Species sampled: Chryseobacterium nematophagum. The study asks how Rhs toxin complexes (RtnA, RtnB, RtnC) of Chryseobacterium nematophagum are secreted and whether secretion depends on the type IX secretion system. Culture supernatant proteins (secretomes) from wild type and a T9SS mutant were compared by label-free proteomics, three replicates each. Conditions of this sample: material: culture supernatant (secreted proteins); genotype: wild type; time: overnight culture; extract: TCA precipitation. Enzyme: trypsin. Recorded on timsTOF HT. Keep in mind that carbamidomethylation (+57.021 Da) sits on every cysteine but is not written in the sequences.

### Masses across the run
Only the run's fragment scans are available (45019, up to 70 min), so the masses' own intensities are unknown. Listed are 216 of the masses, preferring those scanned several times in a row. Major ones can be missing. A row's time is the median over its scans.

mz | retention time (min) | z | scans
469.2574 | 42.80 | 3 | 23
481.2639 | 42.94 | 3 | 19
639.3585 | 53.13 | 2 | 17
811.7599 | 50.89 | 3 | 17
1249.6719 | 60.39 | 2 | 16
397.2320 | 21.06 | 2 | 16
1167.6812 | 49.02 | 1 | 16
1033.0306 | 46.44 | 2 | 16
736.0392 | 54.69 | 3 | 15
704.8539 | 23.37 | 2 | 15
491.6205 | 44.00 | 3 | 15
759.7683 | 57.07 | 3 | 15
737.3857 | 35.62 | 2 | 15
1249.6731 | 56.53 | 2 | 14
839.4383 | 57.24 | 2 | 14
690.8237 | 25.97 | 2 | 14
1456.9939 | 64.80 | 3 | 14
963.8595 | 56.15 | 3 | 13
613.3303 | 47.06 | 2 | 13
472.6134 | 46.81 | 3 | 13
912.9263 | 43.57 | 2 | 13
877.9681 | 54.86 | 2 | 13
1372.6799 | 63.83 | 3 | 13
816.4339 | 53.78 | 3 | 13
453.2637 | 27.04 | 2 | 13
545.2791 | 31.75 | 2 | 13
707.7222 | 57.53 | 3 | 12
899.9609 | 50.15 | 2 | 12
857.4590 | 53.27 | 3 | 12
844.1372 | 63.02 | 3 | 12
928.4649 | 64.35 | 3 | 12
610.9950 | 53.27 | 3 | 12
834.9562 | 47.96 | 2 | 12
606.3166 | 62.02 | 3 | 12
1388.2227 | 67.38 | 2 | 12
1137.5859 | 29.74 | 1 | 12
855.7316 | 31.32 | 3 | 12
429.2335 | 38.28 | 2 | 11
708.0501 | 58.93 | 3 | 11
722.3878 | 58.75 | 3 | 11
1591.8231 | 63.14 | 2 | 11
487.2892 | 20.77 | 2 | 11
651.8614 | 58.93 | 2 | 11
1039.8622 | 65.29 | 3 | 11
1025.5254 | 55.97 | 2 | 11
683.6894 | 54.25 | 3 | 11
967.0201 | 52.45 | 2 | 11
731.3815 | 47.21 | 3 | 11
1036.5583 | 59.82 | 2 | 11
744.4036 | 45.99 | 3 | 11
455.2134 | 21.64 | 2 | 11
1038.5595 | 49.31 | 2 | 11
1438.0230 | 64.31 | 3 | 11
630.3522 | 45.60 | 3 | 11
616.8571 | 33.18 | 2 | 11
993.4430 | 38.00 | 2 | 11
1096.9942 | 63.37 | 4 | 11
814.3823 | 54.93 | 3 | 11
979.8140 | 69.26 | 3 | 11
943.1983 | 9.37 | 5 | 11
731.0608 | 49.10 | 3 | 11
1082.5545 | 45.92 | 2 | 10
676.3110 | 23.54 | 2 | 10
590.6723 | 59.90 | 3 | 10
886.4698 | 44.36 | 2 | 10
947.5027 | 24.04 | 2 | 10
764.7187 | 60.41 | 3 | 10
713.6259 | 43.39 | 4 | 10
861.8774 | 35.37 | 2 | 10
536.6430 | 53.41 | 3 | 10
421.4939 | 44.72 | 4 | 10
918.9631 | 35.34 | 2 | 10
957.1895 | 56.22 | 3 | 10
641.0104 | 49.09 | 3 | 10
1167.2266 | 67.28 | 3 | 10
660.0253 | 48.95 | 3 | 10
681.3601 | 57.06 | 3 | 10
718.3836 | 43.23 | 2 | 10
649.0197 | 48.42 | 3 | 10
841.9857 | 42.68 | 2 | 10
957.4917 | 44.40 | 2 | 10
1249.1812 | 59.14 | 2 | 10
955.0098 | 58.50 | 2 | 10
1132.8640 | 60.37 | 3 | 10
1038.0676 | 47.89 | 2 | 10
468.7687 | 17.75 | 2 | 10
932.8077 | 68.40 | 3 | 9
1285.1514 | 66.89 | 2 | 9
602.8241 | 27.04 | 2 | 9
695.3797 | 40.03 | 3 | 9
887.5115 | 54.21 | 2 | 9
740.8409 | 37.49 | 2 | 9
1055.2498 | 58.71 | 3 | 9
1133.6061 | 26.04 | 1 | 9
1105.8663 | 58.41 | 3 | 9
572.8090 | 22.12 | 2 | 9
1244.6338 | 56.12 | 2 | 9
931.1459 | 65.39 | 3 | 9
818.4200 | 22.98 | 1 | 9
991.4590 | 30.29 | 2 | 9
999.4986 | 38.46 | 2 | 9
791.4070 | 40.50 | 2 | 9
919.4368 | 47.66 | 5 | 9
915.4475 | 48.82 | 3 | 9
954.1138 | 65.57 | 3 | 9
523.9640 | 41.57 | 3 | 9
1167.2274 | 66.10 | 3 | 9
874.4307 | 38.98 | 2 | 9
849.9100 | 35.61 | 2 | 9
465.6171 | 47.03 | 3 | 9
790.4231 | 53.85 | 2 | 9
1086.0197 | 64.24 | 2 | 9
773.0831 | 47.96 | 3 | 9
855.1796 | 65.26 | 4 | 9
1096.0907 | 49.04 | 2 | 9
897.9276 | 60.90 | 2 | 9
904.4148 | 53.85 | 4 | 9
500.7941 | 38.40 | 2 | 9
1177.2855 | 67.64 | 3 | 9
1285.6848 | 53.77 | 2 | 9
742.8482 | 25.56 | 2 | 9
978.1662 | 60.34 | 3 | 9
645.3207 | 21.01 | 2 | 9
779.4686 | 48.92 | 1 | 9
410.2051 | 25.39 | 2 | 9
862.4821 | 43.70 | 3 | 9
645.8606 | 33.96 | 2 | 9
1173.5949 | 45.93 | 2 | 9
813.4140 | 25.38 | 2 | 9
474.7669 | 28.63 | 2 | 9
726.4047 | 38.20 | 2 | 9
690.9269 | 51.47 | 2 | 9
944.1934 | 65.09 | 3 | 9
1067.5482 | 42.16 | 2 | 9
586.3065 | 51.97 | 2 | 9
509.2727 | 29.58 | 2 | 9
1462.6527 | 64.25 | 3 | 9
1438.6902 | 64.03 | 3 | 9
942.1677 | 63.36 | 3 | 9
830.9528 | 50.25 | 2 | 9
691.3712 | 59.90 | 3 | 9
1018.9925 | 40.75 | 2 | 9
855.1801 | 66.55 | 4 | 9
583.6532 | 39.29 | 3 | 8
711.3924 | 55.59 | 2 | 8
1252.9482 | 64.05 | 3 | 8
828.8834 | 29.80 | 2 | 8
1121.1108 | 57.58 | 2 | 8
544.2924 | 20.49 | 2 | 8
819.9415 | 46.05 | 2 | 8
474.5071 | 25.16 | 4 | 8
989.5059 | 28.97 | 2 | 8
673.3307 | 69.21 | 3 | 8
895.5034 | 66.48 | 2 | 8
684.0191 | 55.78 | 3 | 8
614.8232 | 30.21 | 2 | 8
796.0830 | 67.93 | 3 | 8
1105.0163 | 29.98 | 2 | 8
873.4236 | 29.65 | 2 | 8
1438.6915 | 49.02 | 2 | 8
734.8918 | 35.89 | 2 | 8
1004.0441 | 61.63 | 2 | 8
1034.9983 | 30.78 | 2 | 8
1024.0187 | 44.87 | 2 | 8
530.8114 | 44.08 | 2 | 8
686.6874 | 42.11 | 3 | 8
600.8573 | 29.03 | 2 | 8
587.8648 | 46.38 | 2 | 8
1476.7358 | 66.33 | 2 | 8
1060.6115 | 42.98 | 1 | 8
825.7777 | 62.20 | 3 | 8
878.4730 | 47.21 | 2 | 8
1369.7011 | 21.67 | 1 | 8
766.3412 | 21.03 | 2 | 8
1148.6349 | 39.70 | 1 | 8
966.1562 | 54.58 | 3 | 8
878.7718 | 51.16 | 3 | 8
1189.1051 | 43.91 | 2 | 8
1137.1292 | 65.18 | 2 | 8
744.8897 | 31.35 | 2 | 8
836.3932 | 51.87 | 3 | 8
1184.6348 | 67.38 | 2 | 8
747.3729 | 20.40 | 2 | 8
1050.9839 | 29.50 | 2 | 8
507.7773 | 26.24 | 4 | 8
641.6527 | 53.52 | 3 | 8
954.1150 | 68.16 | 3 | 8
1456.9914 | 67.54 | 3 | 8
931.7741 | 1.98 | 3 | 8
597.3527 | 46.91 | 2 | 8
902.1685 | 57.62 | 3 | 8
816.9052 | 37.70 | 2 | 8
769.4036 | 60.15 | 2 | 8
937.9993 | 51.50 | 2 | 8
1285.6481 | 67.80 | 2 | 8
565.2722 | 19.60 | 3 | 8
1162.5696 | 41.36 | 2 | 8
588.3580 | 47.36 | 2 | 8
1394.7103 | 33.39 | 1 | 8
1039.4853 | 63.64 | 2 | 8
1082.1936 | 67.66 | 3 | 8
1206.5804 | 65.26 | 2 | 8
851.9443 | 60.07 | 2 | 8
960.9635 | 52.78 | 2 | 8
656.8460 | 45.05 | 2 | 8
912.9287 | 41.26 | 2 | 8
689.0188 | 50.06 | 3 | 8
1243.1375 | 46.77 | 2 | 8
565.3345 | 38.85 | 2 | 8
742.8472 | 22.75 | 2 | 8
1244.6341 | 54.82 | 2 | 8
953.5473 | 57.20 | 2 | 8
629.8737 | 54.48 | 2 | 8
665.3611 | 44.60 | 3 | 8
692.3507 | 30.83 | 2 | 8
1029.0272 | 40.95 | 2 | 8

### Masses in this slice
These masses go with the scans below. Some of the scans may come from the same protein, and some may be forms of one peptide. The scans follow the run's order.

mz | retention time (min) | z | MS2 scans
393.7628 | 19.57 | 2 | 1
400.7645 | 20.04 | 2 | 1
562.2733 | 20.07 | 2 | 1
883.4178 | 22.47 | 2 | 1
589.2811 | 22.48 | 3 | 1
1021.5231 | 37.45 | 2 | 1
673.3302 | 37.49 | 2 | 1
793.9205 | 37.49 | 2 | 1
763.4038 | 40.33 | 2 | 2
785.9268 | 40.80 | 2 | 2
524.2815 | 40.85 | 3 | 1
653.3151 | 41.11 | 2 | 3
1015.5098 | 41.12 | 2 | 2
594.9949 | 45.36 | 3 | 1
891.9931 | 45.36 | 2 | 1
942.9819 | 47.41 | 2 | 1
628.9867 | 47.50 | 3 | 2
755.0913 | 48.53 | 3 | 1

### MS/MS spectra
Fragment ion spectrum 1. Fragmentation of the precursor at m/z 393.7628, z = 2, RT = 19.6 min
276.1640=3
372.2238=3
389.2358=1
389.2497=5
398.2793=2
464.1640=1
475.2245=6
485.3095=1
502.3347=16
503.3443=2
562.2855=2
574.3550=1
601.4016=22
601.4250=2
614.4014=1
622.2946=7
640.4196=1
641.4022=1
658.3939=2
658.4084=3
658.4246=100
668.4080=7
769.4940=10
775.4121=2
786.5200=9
First choice: KGVILTR 99%
From: Alkyl hydroperoxide reductase (D1632_09665, A0A3M7LCQ6)
Assignments: y2+ = 276.16, y3+ = 389.25, y4+ = 502.33, y5+ = 601.40, y6+ = 658.42, b4+ = 398.28, y3-NH3+ = 372.22, y4-NH3+ = 485.31, y6-H2O+ = 640.42, y6-NH3+ = 641.40, parent+ = 786.52

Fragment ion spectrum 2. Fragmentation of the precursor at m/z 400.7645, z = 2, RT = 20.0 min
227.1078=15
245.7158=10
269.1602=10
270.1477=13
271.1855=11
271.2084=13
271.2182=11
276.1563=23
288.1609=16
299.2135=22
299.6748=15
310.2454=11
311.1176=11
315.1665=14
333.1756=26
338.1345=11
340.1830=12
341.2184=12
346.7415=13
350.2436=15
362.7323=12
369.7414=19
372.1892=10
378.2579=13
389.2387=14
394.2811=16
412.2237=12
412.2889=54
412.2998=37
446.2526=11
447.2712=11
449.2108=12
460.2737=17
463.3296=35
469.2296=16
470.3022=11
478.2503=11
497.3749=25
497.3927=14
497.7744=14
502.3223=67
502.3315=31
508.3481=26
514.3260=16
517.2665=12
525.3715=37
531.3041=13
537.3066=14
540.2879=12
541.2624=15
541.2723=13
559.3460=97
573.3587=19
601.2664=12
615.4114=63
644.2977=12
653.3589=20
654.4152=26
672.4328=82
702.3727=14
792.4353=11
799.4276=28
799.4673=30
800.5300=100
First choice: KLLGLEK 99%
From: Phytanoyl-CoA dioxygenase (D1632_09630, A0A3M7LAR0)
Assignments: y2+ = 276.16, y3+ = 389.24, y4+ = 446.25, y5+ = 559.35, y6+ = 672.43, b4+ = 412.29, b5+ = 525.37, b6+ = 654.42, b4-H2O+ = 394.28, b5-NH3+ = 508.35

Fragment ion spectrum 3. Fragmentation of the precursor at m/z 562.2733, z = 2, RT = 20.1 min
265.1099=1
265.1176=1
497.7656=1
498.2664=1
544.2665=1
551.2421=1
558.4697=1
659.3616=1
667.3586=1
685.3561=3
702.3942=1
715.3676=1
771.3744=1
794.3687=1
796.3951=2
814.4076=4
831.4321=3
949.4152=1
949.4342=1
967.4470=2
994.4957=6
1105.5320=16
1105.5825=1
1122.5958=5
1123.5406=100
First choice: EYEEELRR 90%
From: Endoribonuclease YbeY (ybeY, A0A3M7LFG7)
Assignments: y5+ = 702.39, y6+ = 831.43, y7+ = 994.50, b7+ = 949.43, y5-NH3+ = 685.36, y6-NH3+ = 814.41, a2+ = 265.12, parent+ = 1123.54

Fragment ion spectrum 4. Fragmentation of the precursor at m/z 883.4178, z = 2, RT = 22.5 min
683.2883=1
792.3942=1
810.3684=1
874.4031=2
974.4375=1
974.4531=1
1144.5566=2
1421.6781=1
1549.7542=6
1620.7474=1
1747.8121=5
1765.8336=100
First choice: TDKNYGIYKEEYDK 90%
From: Alkyl hydroperoxide reductase (D1632_09665, A0A3M7LCQ6)
Assignments: y5+ = 683.29, y7+ = 974.45, y9+ = 1144.56, y11+ = 1421.68, y12+ = 1549.75, b7+ = 792.39, b13++ = 810.37, parent-H2O++ = 874.40, parent+ = 1765.83

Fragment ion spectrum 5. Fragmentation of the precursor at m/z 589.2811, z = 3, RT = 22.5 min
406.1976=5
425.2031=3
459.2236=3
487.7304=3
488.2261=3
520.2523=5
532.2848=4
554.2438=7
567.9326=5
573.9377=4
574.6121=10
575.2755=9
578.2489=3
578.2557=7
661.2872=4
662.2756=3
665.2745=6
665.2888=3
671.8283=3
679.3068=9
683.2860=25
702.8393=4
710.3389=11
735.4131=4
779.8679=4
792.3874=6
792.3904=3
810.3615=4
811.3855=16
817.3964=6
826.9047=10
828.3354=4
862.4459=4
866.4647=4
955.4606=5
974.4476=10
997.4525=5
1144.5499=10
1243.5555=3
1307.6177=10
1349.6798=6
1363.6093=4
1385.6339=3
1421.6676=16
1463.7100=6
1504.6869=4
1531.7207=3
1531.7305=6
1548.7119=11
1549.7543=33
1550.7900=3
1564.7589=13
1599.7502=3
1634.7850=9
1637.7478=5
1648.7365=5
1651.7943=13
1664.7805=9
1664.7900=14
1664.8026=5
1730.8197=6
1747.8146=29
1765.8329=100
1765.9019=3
The same neutral mass as scan 4, at another charge and at about the same time. Shared peaks include that scan's b7+, b13++, y5+, y7+, y9+, y11+ and y12+.
First choice: TDKNYGIYKEEYDK 99%
From: Alkyl hydroperoxide reductase (D1632_09665, A0A3M7LCQ6)
Assignments: y3+ = 425.20, y4+ = 554.24, y5+ = 683.29, y6+ = 811.39, y6++ = 406.20, y7+ = 974.45, y7++ = 487.73, y9+ = 1144.55, y10+ = 1307.62, y11+ = 1421.67, y12+ = 1549.75, y13+ = 1664.78, b4+ = 459.22, b6+ = 679.31, b7+ = 792.39, b8+ = 955.46, b12+ = 1504.69, b13++ = 810.36, y5-H2O+ = 665.27, y12-H2O+ = 1531.73, b6-H2O+ = 661.29, b6-NH3+ = 662.28, parent+ = 1765.83

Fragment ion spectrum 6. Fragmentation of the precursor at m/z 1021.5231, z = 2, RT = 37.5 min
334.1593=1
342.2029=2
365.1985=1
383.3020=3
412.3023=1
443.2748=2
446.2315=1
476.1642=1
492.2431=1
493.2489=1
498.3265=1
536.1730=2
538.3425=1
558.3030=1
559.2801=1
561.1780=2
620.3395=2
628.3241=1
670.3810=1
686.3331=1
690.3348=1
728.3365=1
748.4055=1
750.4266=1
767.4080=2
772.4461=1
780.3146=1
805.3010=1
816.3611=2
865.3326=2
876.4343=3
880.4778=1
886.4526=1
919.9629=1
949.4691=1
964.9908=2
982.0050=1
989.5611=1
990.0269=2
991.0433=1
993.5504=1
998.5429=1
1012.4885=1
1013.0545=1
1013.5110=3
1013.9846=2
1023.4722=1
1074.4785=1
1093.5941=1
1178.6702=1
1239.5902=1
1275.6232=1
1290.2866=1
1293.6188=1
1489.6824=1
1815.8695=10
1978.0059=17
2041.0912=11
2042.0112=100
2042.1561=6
First choice: IIAISGDTDM(+15.99)EIFKNSSGK 90%
From: Alkyl hydroperoxide reductase (D1632_09665, A0A3M7LCQ6)
Assignments: y5+ = 492.24, y6+ = 620.34, y7+ = 767.41, y8+ = 880.48, y15++ = 816.36, y17+ = 1815.87, b5+ = 498.33, b7+ = 670.38, b9+ = 886.45, b12+ = 1275.62, b16++ = 876.43, b17++ = 919.96, parent-H2O++ = 1012.49, parent+ = 2042.01

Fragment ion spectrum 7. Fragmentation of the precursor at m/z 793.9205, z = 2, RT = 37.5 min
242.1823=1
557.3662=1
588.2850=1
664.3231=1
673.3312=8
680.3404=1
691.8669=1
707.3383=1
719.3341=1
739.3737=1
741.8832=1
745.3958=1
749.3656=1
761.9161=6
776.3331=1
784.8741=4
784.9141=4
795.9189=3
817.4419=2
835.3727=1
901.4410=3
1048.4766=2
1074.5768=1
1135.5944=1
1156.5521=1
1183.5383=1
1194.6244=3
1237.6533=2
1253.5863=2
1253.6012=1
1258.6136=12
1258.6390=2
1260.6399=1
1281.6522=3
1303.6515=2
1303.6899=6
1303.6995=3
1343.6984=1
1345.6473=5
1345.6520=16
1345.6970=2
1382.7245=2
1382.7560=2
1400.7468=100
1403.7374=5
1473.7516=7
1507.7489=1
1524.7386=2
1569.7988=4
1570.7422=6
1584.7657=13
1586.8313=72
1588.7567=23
First choice: LKSPIM(+15.99)YTSFVER 90%
From: Alkyl hydroperoxide reductase (D1632_09665, A0A3M7LCQ6)
Assignments: y7+ = 901.44, y8+ = 1048.48, y10+ = 1258.61, y11+ = 1345.65, y11++ = 673.33, y12+ = 1473.75, y11-CH4SO+ = 1281.65, y11-H2O++ = 664.32, parent-CH4SO++ = 761.92, parent-H2O++ = 784.91, parent+ = 1586.83

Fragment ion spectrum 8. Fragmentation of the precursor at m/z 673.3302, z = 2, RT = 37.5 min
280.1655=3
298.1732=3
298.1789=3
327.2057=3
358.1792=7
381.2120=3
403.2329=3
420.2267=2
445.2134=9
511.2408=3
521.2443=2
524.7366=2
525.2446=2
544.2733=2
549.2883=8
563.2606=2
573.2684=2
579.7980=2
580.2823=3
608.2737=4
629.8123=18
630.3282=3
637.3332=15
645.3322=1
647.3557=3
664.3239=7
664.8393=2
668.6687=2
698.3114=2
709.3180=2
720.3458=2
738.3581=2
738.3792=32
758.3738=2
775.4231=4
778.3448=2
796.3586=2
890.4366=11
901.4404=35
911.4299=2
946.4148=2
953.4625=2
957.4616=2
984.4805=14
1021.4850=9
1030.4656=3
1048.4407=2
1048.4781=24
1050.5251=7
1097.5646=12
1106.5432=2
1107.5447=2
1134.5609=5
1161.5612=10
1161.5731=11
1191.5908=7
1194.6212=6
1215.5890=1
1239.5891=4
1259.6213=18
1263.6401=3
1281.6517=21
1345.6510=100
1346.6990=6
First choice: SPIM(+15.99)YTSFVER 99%
From: Alkyl hydroperoxide reductase (D1632_09665, A0A3M7LCQ6)
Assignments: y3+ = 403.23, y5+ = 637.33, y6+ = 738.38, y7+ = 901.44, y8+ = 1048.48, y8++ = 524.74, y9+ = 1161.56, y10++ = 629.81, b3+ = 298.18, b4+ = 445.21, b5+ = 608.27, b6+ = 709.32, b7+ = 796.36, y8-CH4SO+ = 984.48, y8-H2O+ = 1030.47, y9-CH4SO+ = 1097.56, y10-CH4SO+ = 1194.62, b3-H2O+ = 280.17, b4-CH4SO+ = 381.21, b5-CH4SO+ = 544.27, b7-H2O+ = 778.34, b10-CH4SO+ = 1107.54, a5+ = 580.28, parent-H2O++ = 664.32, parent+ = 1345.65, internal PIM(+15.99) = 358.18, internal PIM(+15.99)Y = 521.24

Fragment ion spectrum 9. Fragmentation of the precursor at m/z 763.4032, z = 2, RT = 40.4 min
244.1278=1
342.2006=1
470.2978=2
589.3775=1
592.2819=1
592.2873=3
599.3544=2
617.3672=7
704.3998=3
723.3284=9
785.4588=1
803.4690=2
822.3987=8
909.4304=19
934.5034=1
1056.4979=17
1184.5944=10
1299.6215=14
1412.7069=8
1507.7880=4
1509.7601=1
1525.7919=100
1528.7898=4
First choice: ILDKFSVMSQAMR 99%
From: Alkyl hydroperoxide reductase (D1632_09665, A0A3M7LCQ6)
Assignments: y5+ = 592.29, y6+ = 723.33, y7+ = 822.40, y8+ = 909.43, y9+ = 1056.50, y10+ = 1184.59, y11+ = 1299.62, y12+ = 1412.71, b3+ = 342.20, b4+ = 470.30, b5+ = 617.37, b6+ = 704.40, b7+ = 803.47, b8+ = 934.50, b5-H2O+ = 599.35, b7-H2O+ = 785.46, parent+ = 1525.79, internal DK = 244.13

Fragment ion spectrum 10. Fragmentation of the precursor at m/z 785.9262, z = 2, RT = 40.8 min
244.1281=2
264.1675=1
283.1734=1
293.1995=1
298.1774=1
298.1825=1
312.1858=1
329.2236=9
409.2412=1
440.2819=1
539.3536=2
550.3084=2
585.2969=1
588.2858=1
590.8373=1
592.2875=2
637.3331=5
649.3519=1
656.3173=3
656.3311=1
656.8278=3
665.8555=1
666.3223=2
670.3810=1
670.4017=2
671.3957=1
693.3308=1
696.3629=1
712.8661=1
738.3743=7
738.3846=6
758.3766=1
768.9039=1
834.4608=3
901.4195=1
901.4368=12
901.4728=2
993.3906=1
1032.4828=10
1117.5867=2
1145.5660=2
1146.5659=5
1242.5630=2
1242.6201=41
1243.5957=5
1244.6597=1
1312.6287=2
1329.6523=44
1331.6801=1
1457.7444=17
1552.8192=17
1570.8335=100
Compared with scan 7, the neutral mass is about 15.99 Da lighter. Shared peaks include that scan's y7+. Shifted by that mass: that scan's y8+ to 1032.48, y10+ to 1242.62, y11+ to 1329.65, y12+ to 1457.74.
First choice: LKSPIMYTSFVER 99%
From: Alkyl hydroperoxide reductase (D1632_09665, A0A3M7LCQ6)
Assignments: y4+ = 550.31, y5+ = 637.33, y6+ = 738.37, y7+ = 901.44, y8+ = 1032.48, y9+ = 1145.57, y10+ = 1242.62, y11+ = 1329.65, y12+ = 1457.74, b3+ = 329.22, b5+ = 539.35, b6+ = 670.40, y11-NH3+ = 1312.63, y11-H2O++ = 656.32, y11-NH3++ = 656.83, b3-NH3+ = 312.19, b4-NH3+ = 409.24, parent+ = 1570.83, internal SPI = 298.18, internal PIMYTS = 693.33

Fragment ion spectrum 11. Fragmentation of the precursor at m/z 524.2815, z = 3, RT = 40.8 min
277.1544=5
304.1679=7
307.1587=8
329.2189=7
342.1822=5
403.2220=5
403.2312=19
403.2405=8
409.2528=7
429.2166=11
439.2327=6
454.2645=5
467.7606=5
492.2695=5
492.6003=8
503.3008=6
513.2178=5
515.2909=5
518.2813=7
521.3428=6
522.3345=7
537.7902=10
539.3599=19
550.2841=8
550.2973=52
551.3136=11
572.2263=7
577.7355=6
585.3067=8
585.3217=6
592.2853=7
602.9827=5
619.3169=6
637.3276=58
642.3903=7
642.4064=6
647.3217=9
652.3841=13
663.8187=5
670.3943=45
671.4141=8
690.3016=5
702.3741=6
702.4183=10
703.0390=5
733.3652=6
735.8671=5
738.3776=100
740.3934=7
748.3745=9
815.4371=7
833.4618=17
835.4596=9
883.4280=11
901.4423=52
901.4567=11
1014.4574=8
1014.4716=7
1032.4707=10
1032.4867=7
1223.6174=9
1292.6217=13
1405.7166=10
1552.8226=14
The same neutral mass as scan 10, at another charge and at about the same time. Shared peaks include scan 10's b3+, b5+, b6+, y4+, y5+, y6+, y7+ and y8+.
First choice: LKSPIMYTSFVER 99%
From: Alkyl hydroperoxide reductase (D1632_09665, A0A3M7LCQ6)
Assignments: y3+ = 403.23, y4+ = 550.30, y5+ = 637.33, y6+ = 738.38, y7+ = 901.44, y8+ = 1032.49, b3+ = 329.22, b5+ = 539.36, b6+ = 670.39, b7+ = 833.46, b8++ = 467.76, y5-H2O+ = 619.32, y7-H2O+ = 883.43, y8-H2O+ = 1014.47, b5-H2O+ = 521.34, b5-NH3+ = 522.33, b6-H2O+ = 652.38, b7-H2O+ = 815.44, a6+ = 642.41, parent-H2O+++ = 518.28, internal PIM = 342.18, internal SPIM = 429.22

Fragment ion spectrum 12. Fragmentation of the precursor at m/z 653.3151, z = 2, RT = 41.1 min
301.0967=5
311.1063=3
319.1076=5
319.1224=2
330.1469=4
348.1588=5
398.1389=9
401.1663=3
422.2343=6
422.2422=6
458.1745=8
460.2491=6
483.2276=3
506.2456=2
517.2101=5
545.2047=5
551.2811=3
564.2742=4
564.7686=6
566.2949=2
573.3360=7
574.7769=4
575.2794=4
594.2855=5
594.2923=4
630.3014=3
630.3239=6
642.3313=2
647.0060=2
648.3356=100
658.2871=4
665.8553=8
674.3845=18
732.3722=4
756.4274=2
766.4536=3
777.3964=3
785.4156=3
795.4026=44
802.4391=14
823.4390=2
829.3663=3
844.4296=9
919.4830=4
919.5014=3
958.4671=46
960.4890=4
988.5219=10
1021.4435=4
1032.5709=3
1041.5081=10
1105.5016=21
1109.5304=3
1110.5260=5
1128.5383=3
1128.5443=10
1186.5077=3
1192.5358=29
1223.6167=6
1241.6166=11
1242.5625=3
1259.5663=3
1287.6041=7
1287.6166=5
First choice: ISM(+15.99)YFPEFAGK 99%
From: Alkyl hydroperoxide reductase (D1632_09665, A0A3M7LCQ6)
Assignments: y4+ = 422.24, y5+ = 551.28, y6+ = 648.34, y7+ = 795.40, y8+ = 958.47, y9+ = 1105.50, y10+ = 1192.54, b3+ = 348.16, b5+ = 658.29, y6-H2O+ = 630.32, y7-H2O+ = 777.40, y9-CH4SO+ = 1041.51, y10-CH4SO+ = 1128.54, b3-H2O+ = 330.15, b5-CH4SO+ = 594.29, internal M(+15.99)Y = 311.11, internal SM(+15.99)Y = 398.14, internal M(+15.99)YF = 458.17, internal SM(+15.99)YF = 545.20

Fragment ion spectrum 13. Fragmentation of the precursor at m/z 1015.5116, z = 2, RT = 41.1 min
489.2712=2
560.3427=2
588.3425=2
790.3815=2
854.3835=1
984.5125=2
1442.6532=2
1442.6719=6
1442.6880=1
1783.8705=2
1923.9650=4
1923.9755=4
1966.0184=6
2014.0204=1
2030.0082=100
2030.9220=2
First choice: FVLEVPKEYAPYQGM(+15.99)SR 90%
From: Alkyl hydroperoxide reductase (D1632_09665, A0A3M7LCQ6)
Assignments: y7+ = 854.38, y12+ = 1442.67, y15+ = 1783.87, b4+ = 489.27, b5+ = 588.34, y7-CH4SO+ = 790.38, a5+ = 560.34, parent+ = 2030.01

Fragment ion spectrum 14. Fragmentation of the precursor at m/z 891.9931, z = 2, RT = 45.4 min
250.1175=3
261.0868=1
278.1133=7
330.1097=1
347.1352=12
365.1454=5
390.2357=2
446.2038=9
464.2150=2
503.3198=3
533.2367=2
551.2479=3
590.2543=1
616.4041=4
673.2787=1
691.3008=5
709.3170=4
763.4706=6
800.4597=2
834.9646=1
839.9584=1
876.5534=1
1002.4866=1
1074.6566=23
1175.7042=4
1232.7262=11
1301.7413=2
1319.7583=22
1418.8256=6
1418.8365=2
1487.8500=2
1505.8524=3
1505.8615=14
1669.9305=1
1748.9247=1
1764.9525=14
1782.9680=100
First choice: NYSVSGTPTIFLLDKK 99%
From: Alkyl hydroperoxide reductase (D1632_09665, A0A3M7LCQ6)
Assignments: y3+ = 390.24, y4+ = 503.32, y5+ = 616.40, y6+ = 763.47, y7+ = 876.55, y9+ = 1074.66, y10+ = 1175.70, y11+ = 1232.73, y12+ = 1319.76, y13+ = 1418.83, y14+ = 1505.86, y15++ = 834.96, b2+ = 278.11, b3+ = 365.15, b4+ = 464.22, b5+ = 551.25, b7+ = 709.32, y12-H2O+ = 1301.74, y14-H2O+ = 1487.85, b2-NH3+ = 261.09, b3-H2O+ = 347.14, b4-H2O+ = 446.20, b5-H2O+ = 533.24, b6-H2O+ = 590.25, b7-H2O+ = 691.30, b10-H2O+ = 1002.49, a2+ = 250.12, parent+ = 1782.97

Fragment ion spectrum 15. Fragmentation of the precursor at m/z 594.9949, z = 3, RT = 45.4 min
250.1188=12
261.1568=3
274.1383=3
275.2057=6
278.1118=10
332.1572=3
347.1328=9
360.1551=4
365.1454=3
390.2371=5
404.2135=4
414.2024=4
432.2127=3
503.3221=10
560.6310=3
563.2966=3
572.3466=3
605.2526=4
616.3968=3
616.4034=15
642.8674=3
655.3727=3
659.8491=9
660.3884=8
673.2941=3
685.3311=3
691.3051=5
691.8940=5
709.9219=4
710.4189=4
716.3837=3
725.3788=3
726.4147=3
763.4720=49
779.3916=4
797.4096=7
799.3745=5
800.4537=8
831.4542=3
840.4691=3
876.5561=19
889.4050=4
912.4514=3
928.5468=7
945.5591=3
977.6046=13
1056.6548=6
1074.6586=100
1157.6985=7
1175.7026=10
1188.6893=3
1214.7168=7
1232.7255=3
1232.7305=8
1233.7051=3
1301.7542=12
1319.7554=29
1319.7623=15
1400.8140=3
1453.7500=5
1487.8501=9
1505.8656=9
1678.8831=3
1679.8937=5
The same neutral mass as scan 14, in a different charge state and at about the same time. Shared peaks include scan 14's y5+, y6+, y7+, y9+, y10+, y11+, y12+ and y14+.
First choice: NYSVSGTPTIFLLDKK 99%
From: Alkyl hydroperoxide reductase (D1632_09665, A0A3M7LCQ6)
Assignments: y2+ = 275.21, y3+ = 390.24, y4+ = 503.32, y5+ = 616.40, y6+ = 763.47, y7+ = 876.56, y8+ = 977.60, y9+ = 1074.66, y10+ = 1175.70, y11+ = 1232.73, y12+ = 1319.76, y12++ = 660.39, y13++ = 709.92, y14+ = 1505.87, b2+ = 278.11, b3+ = 365.15, y9-H2O+ = 1056.65, y10-H2O+ = 1157.70, y11-H2O+ = 1214.72, y12-H2O+ = 1301.75, y13-H2O+ = 1400.81, y14-H2O+ = 1487.85, b3-H2O+ = 347.13, b7-H2O+ = 691.31, b9-H2O+ = 889.41, a2+ = 250.12, internal SVS = 274.14, internal PTIFL = 572.35, y13++ 13C = 710.42

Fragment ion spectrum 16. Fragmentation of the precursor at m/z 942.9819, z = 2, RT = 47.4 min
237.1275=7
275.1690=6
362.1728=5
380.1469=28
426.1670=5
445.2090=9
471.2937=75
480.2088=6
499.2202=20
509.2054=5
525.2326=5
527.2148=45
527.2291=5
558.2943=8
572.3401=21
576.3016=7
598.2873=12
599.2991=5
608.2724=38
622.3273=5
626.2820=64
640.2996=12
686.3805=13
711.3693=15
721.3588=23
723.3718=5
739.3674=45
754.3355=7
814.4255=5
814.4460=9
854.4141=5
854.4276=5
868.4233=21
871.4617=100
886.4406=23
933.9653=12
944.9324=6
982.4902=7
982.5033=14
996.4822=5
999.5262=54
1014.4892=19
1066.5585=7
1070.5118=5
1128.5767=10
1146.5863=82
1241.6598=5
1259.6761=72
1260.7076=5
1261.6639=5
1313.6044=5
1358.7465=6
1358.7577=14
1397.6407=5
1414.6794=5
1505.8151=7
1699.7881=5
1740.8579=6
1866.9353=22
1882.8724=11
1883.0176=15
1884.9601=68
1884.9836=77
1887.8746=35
First choice: TYDFVLFQGQNTPVQK 99%
From: Alkyl hydroperoxide reductase (D1632_09665, A0A3M7LCQ6)
Assignments: y2+ = 275.17, y4+ = 471.29, y5+ = 572.34, y6+ = 686.38, y7+ = 814.45, y8+ = 871.46, y9+ = 999.53, y10+ = 1146.59, y11+ = 1259.68, y12+ = 1358.75, y13+ = 1505.82, b3+ = 380.15, b4+ = 527.21, b5+ = 626.28, b6+ = 739.37, b7+ = 886.44, b8+ = 1014.49, b11+ = 1313.60, b12+ = 1414.68, y8-NH3+ = 854.43, y9-NH3+ = 982.49, y10-H2O+ = 1128.58, y11-H2O+ = 1241.66, b4-H2O+ = 509.21, b5-H2O+ = 608.27, b6-H2O+ = 721.36, b7-H2O+ = 868.42, b8-H2O+ = 996.48, b12-NH3+ = 1397.64, a2+ = 237.13, a4+ = 499.22, a5+ = 598.29, a6+ = 711.37, parent-H2O++ = 933.97, parent+ = 1884.96, internal DFV = 362.17, internal YDF = 426.17, internal YDFV = 525.23

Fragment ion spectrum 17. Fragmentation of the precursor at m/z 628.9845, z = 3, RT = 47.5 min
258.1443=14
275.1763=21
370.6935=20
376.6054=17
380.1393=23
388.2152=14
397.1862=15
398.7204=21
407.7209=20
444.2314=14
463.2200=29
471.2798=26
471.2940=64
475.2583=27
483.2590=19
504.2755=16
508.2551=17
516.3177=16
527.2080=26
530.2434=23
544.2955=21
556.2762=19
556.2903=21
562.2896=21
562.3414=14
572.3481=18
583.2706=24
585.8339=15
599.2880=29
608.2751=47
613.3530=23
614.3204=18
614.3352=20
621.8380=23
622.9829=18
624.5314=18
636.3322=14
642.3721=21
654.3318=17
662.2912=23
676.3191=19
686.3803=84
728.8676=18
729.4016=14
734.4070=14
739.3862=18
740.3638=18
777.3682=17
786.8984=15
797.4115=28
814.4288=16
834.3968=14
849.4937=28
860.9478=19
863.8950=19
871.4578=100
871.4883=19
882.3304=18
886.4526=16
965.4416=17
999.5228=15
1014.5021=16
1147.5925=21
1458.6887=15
The same neutral mass as scan 16, at another charge and at about the same time. The peaks in common include that scan's b8+, y2+, y4+, y5+, y6+, y7+, y8+ and y9+.
First choice: TYDFVLFQGQNTPVQK 99%
From: Alkyl hydroperoxide reductase (D1632_09665, A0A3M7LCQ6)
Assignments: y2+ = 275.18, y4+ = 471.29, y5+ = 572.35, y6+ = 686.38, y7+ = 814.43, y7++ = 407.72, y8+ = 871.46, y9+ = 999.52, b3+ = 380.14, b4+ = 527.21, b8+ = 1014.50, y2-NH3+ = 258.14, y7-NH3+ = 797.41, y7-H2O++ = 398.72, y11-NH3++ = 621.84, b5-H2O+ = 608.28, parent-H2O+++ = 622.98

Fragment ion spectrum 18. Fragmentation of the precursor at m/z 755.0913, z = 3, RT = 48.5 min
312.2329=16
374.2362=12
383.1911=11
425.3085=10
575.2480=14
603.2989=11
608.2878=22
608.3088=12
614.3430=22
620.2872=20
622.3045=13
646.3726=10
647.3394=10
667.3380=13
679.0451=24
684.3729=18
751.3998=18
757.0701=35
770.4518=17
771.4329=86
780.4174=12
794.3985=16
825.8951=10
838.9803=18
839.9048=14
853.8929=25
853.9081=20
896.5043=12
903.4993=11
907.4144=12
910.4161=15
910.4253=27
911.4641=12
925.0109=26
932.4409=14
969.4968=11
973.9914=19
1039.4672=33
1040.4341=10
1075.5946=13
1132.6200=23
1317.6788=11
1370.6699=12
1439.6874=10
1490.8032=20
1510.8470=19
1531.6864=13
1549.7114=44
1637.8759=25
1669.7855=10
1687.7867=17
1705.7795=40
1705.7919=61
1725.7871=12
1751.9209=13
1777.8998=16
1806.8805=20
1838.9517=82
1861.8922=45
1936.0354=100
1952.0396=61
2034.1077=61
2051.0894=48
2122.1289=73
First choice: VLVISNFTTGVGVSSLKVDEAK 90%
From: Alkyl hydroperoxide reductase (D1632_09665, A0A3M7LCQ6)
Assignments: y10+ = 1075.59, y11+ = 1132.62, y15+ = 1490.80, y16+ = 1637.88, y17+ = 1751.92, y18+ = 1838.95, y19+ = 1952.04, y20+ = 2051.09, y20+++ = 684.37, b3+ = 312.23, b4+ = 425.31, y18-NH3++ = 911.46

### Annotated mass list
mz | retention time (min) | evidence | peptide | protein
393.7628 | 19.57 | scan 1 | KGVILTR | Alkyl hydroperoxide reductase (A0A3M7LCQ6)
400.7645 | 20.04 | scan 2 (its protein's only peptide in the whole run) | KLLGLEK | Phytanoyl-CoA dioxygenase (A0A3M7LAR0) (rests on one peptide)
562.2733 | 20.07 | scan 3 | EYEEELRR | ybeY
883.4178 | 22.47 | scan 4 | TDKNYGIYKEEYDK | Alkyl hydroperoxide reductase (A0A3M7LCQ6)
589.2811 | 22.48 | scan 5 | TDKNYGIYKEEYDK | Alkyl hydroperoxide reductase (A0A3M7LCQ6)
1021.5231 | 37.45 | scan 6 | IIAISGDTDM(+15.99)EIFKNSSGK | Alkyl hydroperoxide reductase (A0A3M7LCQ6)
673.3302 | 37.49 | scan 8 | SPIM(+15.99)YTSFVER | Alkyl hydroperoxide reductase (A0A3M7LCQ6)
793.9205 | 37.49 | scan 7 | LKSPIM(+15.99)YTSFVER | Alkyl hydroperoxide reductase (A0A3M7LCQ6)
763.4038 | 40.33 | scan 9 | ILDKFSVMSQAMR | Alkyl hydroperoxide reductase (A0A3M7LCQ6)
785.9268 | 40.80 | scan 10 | LKSPIMYTSFVER | Alkyl hydroperoxide reductase (A0A3M7LCQ6)
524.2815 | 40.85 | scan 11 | LKSPIMYTSFVER | Alkyl hydroperoxide reductase (A0A3M7LCQ6)
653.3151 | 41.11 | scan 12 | ISM(+15.99)YFPEFAGK | Alkyl hydroperoxide reductase (A0A3M7LCQ6)
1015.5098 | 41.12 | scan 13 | FVLEVPKEYAPYQGM(+15.99)SR | Alkyl hydroperoxide reductase (A0A3M7LCQ6)
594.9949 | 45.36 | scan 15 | NYSVSGTPTIFLLDKK | Alkyl hydroperoxide reductase (A0A3M7LCQ6)
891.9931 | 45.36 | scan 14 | NYSVSGTPTIFLLDKK | Alkyl hydroperoxide reductase (A0A3M7LCQ6)
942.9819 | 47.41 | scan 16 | TYDFVLFQGQNTPVQK | Alkyl hydroperoxide reductase (A0A3M7LCQ6)
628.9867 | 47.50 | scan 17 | TYDFVLFQGQNTPVQK | Alkyl hydroperoxide reductase (A0A3M7LCQ6)
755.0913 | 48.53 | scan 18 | VLVISNFTTGVGVSSLKVDEAK | Alkyl hydroperoxide reductase (A0A3M7LCQ6)

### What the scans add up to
- Scans 1, 4, 5, 6, 7, 8, 9, 10, 11, 12, 13, 14, 15, 16, 17 and 18: 11 peptides of Alkyl hydroperoxide reductase (D1632_09665, A0A3M7LCQ6). These scans cover residues 25-51, 60-76, 132-144, 149-162, 184-205, 261-273, 380-398 and 418-439 of its 449 residues.